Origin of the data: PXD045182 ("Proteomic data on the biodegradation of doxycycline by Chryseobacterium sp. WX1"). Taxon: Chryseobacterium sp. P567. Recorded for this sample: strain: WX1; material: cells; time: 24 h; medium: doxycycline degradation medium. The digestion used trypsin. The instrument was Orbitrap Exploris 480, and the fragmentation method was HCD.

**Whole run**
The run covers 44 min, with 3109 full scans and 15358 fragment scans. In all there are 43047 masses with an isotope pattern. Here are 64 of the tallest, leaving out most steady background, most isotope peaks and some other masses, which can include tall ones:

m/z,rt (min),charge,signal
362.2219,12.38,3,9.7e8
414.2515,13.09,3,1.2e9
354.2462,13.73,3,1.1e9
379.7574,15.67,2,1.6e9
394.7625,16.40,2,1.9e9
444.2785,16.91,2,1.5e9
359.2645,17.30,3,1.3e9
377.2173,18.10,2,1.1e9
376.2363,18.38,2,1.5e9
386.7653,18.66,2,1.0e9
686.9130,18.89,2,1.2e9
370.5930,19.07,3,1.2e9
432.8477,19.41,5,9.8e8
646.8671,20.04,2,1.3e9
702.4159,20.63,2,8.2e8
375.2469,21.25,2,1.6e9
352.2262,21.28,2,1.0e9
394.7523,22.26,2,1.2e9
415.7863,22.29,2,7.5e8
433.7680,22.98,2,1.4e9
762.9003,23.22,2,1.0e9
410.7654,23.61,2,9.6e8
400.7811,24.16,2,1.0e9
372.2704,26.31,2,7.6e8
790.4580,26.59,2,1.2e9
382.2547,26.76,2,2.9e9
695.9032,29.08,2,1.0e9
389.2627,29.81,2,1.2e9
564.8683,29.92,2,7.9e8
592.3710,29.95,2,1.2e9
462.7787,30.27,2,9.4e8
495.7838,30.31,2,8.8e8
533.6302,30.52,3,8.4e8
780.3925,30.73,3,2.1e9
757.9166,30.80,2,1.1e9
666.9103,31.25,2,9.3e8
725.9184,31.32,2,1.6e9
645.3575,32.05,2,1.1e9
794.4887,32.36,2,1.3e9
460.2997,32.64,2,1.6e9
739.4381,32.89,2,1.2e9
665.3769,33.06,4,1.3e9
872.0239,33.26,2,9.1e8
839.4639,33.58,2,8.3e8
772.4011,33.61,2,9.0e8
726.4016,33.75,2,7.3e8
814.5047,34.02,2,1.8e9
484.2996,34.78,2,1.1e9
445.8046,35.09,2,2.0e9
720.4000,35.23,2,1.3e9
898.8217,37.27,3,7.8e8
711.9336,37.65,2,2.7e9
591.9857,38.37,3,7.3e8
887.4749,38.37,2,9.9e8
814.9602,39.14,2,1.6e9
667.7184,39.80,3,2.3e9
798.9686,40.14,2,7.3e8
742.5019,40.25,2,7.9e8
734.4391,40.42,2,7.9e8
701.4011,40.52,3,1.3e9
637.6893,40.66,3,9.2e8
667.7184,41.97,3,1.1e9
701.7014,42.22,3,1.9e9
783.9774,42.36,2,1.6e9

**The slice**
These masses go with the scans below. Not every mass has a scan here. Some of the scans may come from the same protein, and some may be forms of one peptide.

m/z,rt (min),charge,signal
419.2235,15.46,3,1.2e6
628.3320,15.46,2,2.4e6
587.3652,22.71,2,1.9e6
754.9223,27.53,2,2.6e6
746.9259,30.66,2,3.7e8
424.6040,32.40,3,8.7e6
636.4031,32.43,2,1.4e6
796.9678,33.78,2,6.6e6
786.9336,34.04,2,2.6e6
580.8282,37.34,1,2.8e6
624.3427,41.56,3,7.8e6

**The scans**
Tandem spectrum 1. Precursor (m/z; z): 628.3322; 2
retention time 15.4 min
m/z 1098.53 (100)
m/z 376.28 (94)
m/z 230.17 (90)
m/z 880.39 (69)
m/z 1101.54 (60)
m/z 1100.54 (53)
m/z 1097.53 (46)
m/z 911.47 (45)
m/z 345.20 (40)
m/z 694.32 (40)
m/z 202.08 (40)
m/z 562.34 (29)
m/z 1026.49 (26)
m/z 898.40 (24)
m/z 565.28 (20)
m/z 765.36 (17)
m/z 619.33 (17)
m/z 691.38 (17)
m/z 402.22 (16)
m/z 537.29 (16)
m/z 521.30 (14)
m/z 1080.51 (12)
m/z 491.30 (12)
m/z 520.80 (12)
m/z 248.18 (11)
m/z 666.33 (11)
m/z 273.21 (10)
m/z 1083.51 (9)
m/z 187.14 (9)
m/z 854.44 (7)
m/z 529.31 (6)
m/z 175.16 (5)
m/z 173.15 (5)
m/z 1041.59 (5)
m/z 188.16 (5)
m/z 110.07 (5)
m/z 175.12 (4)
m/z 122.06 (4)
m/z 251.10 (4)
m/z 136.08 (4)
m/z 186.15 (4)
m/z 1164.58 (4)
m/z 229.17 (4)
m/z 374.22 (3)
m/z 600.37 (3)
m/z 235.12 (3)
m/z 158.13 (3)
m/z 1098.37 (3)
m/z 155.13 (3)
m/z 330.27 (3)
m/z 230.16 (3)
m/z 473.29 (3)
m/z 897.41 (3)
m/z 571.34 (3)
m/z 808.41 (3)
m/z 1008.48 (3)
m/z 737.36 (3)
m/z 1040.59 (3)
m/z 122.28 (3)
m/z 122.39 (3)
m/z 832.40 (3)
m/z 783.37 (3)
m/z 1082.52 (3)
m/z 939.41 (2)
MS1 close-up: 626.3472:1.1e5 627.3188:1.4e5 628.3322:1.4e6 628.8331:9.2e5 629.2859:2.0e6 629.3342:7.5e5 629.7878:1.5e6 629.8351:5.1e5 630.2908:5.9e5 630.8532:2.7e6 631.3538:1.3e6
Annotation: 376.28 (y1), 491.30 (y2), 562.34 (y3), 691.38 (y4), 854.44 (y5), 911.47 (y6), 345.20 (b1), 402.22 (b2), 565.28 (b3), 694.32 (b4), 765.36 (b5), 880.39 (b6), 473.29 (y2-H2O), 374.22 (a2), 537.29 (a3), 666.33 (a4), 737.36 (a5), 619.33 (parent-H2O(2+)), 136.08 (immonium Y), 230.17 (tag ion)
Proposed sequence: (+229.16)-DGYEADK(+229.16)
Chance of being right: 99%
Protein: S9 family peptidase (EU348_10170, A0A411DME2, Chryseobacterium indologenes)

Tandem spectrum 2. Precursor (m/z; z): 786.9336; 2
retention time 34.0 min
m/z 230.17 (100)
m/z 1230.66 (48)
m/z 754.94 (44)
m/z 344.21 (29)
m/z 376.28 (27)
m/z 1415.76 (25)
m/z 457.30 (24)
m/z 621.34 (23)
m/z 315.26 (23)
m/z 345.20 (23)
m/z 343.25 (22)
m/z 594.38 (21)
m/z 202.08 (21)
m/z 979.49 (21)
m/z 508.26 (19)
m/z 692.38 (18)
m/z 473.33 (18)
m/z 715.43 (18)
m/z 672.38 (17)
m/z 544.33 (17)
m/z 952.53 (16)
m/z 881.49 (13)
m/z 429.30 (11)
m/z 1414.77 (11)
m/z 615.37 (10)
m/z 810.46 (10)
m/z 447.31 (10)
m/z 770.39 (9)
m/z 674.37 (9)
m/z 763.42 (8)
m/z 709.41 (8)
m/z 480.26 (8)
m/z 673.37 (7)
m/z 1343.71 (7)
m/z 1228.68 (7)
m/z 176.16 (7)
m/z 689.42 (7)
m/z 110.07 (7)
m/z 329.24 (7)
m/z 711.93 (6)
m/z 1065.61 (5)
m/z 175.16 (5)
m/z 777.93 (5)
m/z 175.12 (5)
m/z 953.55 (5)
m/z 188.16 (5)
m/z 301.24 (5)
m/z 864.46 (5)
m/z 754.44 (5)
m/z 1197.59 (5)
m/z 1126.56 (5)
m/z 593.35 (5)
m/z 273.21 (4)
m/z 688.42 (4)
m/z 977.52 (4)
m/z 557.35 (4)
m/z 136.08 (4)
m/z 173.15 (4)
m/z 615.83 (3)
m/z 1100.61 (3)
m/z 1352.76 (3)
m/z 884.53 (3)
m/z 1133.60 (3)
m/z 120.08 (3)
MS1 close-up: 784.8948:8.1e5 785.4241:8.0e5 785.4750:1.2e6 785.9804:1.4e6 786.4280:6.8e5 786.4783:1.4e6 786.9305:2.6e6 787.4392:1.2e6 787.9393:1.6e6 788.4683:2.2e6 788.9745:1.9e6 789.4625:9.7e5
Annotation: 376.28 (y1), 447.31 (y2), 594.38 (y3), 709.41 (y4), 810.46 (y5), 881.49 (y6), 952.53 (y7), 1065.61 (y8), 1228.68 (y9), 345.20 (b1), 508.26 (b2), 621.34 (b3), 692.38 (b4), 763.42 (b5), 864.46 (b6), 979.49 (b7), 1126.56 (b8), 1197.59 (b9), 429.30 (y2-H2O), 674.37 (b4-H2O), 480.26 (a2), 593.35 (a3), 777.93 (parent-H2O(2+)), 120.08 (immonium F), 136.08 (immonium Y), 230.17 (tag ion)
Proposed sequence: (+229.16)-DYLAATDFAK(+229.16)
Chance of being right: 99%
Protein: S9 family peptidase (EU348_10170, A0A411DME2, Chryseobacterium indologenes)

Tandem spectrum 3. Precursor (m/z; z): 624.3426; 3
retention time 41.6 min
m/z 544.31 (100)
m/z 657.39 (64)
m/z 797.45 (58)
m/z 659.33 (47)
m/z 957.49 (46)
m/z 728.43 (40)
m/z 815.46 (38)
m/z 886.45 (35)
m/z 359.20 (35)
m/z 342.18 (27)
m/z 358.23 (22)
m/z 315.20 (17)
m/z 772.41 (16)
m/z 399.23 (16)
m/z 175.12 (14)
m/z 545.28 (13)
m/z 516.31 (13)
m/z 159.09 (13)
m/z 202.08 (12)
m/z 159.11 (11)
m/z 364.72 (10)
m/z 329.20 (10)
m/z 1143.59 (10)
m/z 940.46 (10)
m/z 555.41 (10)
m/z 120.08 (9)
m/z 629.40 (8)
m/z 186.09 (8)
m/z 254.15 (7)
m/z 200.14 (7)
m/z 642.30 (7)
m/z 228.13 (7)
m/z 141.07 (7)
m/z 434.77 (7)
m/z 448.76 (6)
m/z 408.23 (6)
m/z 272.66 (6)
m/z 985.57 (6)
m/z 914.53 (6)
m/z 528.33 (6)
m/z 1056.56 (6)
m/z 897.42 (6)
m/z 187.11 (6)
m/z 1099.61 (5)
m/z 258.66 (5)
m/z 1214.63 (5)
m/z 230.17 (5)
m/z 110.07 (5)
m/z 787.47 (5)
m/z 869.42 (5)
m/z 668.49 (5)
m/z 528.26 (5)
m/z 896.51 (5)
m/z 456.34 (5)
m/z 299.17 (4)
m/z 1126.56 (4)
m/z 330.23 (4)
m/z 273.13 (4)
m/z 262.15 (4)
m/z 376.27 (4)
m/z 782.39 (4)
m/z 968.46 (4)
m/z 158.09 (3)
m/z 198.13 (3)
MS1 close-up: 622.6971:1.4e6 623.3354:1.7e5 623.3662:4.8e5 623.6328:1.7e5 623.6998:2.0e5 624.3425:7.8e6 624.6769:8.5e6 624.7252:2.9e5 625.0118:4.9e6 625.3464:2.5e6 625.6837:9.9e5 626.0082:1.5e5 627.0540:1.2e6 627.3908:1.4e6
Annotation: 175.12 (y1), 262.15 (y2), 359.20 (y3), 545.28 (y4), 659.33 (y5), 772.41 (y6), 886.45 (y7), 957.49 (y8), 1056.56 (y9), 1143.59 (y10), 1214.63 (y11), 358.23 (b2), 544.31 (b3), 657.39 (b4), 728.43 (b5), 815.46 (b6), 914.53 (b7), 985.57 (b8), 1099.61 (b9), 158.09 (y1-NH3), 342.18 (y3-NH3), 528.26 (y4-NH3), 642.30 (y5-NH3), 869.42 (y7-NH3), 940.46 (y8-NH3), 1126.56 (y10-NH3), 797.45 (b6-H2O), 896.51 (b7-H2O), 330.23 (a2), 516.31 (a3), 629.40 (a4), 787.47 (a6), 159.11 (int SV-CO), 186.09 (int AN), 187.11 (int SV), 200.14 (int NI-CO), 228.13 (int NI), 299.17 (int ANI), 159.09 (immonium W), 230.17 (tag ion)
Proposed sequence: (+229.16)-GAWIASVANINWPSR
Chance of being right: 99%
Protein: Glycosyl hydrolase-like 10 domain-containing protein (EG352_05010, A0AAD1DVF5, Chryseobacterium indologenes)

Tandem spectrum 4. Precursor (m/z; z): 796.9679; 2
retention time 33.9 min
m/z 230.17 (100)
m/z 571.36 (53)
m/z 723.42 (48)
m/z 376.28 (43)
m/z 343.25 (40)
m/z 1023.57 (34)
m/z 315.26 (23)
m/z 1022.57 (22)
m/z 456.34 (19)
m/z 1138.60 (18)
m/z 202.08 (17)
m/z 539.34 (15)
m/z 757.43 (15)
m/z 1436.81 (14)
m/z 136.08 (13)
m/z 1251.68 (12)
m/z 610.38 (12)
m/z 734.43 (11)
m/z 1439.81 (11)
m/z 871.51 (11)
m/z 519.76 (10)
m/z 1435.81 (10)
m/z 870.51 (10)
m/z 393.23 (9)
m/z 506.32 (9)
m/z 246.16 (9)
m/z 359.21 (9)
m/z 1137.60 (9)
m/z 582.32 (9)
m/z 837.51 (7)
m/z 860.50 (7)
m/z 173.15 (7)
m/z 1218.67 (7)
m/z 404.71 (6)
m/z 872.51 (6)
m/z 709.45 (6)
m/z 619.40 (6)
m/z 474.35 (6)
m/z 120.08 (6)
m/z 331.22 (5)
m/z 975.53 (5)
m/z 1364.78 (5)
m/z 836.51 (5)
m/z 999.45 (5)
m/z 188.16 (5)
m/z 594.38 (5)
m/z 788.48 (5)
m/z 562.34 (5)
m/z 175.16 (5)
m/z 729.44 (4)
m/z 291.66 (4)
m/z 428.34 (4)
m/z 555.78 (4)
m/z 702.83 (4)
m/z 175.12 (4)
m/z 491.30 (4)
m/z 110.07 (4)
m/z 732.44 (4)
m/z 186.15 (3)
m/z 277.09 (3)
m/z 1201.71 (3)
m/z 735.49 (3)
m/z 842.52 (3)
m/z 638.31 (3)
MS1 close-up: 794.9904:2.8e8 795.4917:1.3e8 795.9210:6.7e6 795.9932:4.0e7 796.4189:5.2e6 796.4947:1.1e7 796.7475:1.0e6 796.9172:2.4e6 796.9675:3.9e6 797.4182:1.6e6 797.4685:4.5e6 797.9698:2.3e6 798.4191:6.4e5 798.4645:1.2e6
Annotation: 376.28 (y1), 539.34 (y2), 723.42 (y4), 836.51 (y5), 1022.57 (y7), 1137.60 (y8), 343.25 (b1), 456.34 (b2), 571.36 (b3), 757.43 (b5), 870.51 (b6), 610.38 (b4-H2O), 315.26 (a1), 428.34 (a2), 729.44 (a5), 842.52 (a6), 136.08 (immonium Y), 230.17 (tag ion), 871.51 (b6 isotope)
Proposed sequence: (+229.16)-IIN(+0.98)GEIPSYK(+229.16)
Chance of being right: 99%
Protein: HIT family protein (EU348_20200, A0A411DSL3, Chryseobacterium indologenes)

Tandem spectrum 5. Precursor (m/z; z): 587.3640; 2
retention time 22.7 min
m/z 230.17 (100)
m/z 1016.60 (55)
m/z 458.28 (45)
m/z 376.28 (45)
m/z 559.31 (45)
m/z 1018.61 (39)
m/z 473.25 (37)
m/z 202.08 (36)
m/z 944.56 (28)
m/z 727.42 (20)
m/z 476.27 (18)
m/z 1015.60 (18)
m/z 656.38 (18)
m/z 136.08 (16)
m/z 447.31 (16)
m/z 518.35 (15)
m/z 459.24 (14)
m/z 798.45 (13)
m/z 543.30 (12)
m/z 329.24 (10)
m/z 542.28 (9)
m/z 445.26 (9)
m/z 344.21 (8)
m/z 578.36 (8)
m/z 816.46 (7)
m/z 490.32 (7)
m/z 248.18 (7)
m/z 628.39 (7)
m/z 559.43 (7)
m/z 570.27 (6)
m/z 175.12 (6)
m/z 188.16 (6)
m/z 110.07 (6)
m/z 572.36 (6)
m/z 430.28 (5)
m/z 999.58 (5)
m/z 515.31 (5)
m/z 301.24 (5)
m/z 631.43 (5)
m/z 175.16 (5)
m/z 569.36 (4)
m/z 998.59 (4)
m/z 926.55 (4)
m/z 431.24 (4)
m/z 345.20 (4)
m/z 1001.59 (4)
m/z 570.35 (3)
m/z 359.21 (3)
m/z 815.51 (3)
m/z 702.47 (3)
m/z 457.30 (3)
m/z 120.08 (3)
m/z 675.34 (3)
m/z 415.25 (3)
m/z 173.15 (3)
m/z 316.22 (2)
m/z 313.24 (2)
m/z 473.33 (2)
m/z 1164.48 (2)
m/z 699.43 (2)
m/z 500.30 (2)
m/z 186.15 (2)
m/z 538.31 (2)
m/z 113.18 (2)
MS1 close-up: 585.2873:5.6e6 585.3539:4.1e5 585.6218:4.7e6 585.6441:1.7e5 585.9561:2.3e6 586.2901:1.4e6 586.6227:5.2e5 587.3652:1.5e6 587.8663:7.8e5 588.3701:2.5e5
Annotation: 376.28 (y1), 447.31 (y2), 518.35 (y3), 631.43 (y4), 316.22 (y4(2+)), 345.20 (b1), 543.30 (b3), 656.38 (b4), 727.42 (b5), 798.45 (b6), 430.28 (y2-NH3), 515.31 (a3), 628.39 (a4), 699.43 (a5), 578.36 (parent-H2O(2+)), 230.17 (tag ion)
Proposed sequence: (+229.16)-DPTIAAK(+229.16)
Chance of being right: 65%
Protein: EpsG family protein (EG352_16620, A0AAD0Z1R2, Chryseobacterium indologenes), if the peptide is right

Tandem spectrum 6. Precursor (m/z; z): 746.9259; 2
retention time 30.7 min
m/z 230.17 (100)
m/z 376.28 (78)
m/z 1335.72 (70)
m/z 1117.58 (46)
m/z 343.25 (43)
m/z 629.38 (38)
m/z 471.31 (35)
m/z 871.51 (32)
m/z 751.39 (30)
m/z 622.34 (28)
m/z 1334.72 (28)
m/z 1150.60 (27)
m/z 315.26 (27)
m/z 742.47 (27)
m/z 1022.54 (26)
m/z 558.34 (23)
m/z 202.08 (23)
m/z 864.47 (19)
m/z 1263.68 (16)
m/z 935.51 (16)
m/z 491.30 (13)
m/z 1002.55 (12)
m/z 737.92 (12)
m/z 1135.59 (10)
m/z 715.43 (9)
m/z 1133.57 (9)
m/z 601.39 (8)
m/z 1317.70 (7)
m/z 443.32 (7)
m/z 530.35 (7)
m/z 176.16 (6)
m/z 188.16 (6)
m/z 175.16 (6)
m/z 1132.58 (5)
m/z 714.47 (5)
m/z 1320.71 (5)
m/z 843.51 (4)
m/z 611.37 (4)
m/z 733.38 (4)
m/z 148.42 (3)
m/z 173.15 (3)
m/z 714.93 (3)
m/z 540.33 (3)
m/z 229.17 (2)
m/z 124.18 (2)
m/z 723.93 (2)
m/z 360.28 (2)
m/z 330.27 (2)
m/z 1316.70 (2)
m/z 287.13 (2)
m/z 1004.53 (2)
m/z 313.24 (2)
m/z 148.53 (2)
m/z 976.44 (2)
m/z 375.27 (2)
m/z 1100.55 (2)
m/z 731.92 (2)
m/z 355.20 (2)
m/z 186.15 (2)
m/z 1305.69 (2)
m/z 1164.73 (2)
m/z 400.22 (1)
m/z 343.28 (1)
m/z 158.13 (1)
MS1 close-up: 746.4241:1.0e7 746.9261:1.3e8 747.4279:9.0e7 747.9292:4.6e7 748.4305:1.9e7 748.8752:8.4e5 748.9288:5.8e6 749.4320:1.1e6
Annotation: 376.28 (y1), 491.30 (y2), 622.34 (y3), 751.39 (y4), 864.47 (y5), 935.51 (y6), 1022.54 (y7), 1150.60 (y8), 343.25 (b1), 471.31 (b2), 558.34 (b3), 629.38 (b4), 742.47 (b5), 871.51 (b6), 1002.55 (b7), 1117.58 (b8), 733.38 (y4-H2O), 1004.53 (y7-H2O), 1132.58 (y8-H2O), 1133.57 (y8-NH3), 540.33 (b3-H2O), 611.37 (b4-H2O), 1100.55 (b8-NH3), 315.26 (a1), 443.32 (a2), 530.35 (a3), 601.39 (a4), 714.47 (a5), 843.51 (a6), 737.92 (parent-H2O(2+)), 287.13 (int QSA), 400.22 (int QSAI), 230.17 (tag ion)
Proposed sequence: (+229.16)-LQSAIEMDK(+229.16)
Chance of being right: 99%
Protein: Uridylate kinase (pyrH, A0A1Z3VZP7, Chryseobacterium indologenes)

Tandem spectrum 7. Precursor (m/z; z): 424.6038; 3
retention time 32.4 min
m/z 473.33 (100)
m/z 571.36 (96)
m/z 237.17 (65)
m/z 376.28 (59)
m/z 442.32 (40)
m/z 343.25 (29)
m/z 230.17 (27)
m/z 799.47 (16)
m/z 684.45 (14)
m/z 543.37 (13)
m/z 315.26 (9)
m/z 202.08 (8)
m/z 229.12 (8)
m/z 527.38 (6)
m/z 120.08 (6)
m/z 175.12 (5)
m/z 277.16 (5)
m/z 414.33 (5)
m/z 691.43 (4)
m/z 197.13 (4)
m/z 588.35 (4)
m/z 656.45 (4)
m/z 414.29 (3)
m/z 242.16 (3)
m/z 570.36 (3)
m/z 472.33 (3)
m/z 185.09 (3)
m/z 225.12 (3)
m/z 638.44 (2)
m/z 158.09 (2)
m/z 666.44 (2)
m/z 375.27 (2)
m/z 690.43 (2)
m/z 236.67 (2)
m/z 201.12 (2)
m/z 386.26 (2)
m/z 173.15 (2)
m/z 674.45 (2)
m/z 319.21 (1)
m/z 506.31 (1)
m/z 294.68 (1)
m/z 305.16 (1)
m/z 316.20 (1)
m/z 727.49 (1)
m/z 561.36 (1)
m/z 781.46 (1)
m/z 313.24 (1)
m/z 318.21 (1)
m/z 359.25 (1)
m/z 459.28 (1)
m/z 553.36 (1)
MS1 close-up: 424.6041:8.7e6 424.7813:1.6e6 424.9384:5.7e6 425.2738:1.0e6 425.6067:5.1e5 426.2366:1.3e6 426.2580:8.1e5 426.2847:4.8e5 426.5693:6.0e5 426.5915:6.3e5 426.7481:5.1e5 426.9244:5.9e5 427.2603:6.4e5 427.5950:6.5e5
Annotation: 376.28 (y1), 473.33 (y2), 237.17 (y2(2+)), 588.35 (y3), 294.68 (y3(2+)), 343.25 (b1), 442.32 (b2), 571.36 (b3), 684.45 (b4), 799.47 (b5), 359.25 (y1-NH3), 553.36 (b3-H2O), 666.44 (b4-H2O), 781.46 (b5-H2O), 315.26 (a1), 414.33 (a2), 543.37 (a3), 656.45 (a4), 201.12 (int VE-CO), 229.12 (int VE), 230.17 (tag ion)
Proposed sequence: (+229.16)-LVELDPK(+229.16)
Chance of being right: 85%
Protein: Twin-arginine translocation signal domain-containing protein (EG352_22210, A0AAD0YWA5, Chryseobacterium indologenes)

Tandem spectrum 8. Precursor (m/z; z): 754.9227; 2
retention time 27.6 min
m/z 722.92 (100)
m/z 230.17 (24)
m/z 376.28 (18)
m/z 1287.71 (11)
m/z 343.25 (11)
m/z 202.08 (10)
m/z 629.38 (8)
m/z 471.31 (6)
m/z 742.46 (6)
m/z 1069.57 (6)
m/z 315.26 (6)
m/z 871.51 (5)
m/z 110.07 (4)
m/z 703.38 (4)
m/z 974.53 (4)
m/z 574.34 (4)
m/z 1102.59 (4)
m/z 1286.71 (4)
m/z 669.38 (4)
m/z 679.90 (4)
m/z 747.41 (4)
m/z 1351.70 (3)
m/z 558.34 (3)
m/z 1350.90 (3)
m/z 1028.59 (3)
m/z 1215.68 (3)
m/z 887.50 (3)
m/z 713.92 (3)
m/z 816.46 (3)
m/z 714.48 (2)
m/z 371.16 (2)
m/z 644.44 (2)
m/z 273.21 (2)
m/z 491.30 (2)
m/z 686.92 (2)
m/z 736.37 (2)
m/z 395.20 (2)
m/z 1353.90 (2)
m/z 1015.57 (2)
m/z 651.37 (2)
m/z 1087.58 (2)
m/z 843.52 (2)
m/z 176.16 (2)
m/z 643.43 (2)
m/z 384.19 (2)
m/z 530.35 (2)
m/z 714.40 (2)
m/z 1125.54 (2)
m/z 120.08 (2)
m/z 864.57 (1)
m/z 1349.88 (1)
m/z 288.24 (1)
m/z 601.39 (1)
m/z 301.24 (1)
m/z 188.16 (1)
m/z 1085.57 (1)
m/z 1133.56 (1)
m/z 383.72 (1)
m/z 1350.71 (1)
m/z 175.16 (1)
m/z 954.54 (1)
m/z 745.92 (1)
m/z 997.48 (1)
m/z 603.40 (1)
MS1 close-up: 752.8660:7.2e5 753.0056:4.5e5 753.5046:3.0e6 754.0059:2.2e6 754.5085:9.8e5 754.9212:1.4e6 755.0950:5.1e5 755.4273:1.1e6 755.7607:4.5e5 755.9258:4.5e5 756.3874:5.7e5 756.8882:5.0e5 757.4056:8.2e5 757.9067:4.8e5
Relative to scan 6, this peptide measures about 15.99 Da heavier. The peaks in common include scan 6's b1, b2, b3, b4, b5, b6, y1 and y2. Shifted by that mass: scan 6's b8 to 1133.56.
Annotation: 376.28 (y1), 491.30 (y2), 343.25 (b1), 471.31 (b2), 558.34 (b3), 629.38 (b4), 742.46 (b5), 871.51 (b6), 1133.56 (b8), 574.34 (y3-CH4SO), 703.38 (y4-CH4SO), 816.46 (y5-CH4SO), 887.50 (y6-CH4SO), 974.53 (y7-CH4SO), 1102.59 (y8-CH4SO), 954.54 (b7-CH4SO), 1069.57 (b8-CH4SO), 315.26 (a1), 530.35 (a3), 601.39 (a4), 843.52 (a6), 722.92 (parent-CH4SO(2+)), 745.92 (parent-H2O(2+)), 230.17 (tag ion)
Proposed sequence: (+229.16)-LQSAIEM(+15.99)DK(+229.16)
Chance of being right: 99%
Protein: Uridylate kinase (pyrH, A0A1Z3VZP7, Chryseobacterium indologenes)

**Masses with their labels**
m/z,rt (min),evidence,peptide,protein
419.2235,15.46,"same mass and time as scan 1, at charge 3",(+229.16)-DGYEADK(+229.16),S9 family peptidase (A0A411DME2)
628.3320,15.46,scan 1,(+229.16)-DGYEADK(+229.16),S9 family peptidase (A0A411DME2)
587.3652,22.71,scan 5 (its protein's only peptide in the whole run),(+229.16)-DPTIAAK(+229.16) (uncertain),"EpsG family protein (A0AAD0Z1R2), if the peptide is right (rests on one peptide)"
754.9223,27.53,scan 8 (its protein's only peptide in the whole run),(+229.16)-LQSAIEM(+15.99)DK(+229.16),pyrH (rests on one peptide)
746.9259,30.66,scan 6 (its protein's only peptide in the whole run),(+229.16)-LQSAIEMDK(+229.16),pyrH (rests on one peptide)
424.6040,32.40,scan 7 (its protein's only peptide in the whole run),(+229.16)-LVELDPK(+229.16),Twin-arginine translocation signal domain-containing protein (A0AAD0YWA5) (rests on one peptide)
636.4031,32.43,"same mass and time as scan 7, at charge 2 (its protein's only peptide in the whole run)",(+229.16)-LVELDPK(+229.16),Twin-arginine translocation signal domain-containing protein (A0AAD0YWA5) (rests on one peptide)
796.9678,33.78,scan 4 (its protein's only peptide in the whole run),(+229.16)-IIN(+0.98)GEIPSYK(+229.16),HIT family protein (A0A411DSL3) (rests on one peptide)
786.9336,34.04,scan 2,(+229.16)-DYLAATDFAK(+229.16),S9 family peptidase (A0A411DME2)
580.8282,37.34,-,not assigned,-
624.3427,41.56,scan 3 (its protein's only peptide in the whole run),(+229.16)-GAWIASVANINWPSR,Glycosyl hydrolase-like 10 domain-containing protein (A0AAD1DVF5) (rests on one peptide)

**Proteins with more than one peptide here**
- Scans 1 and 2: 2 peptides of S9 family peptidase (EU348_10170, A0A411DME2, Chryseobacterium indologenes). These scans cover residues 281-287 and 502-511 of its 664 residues.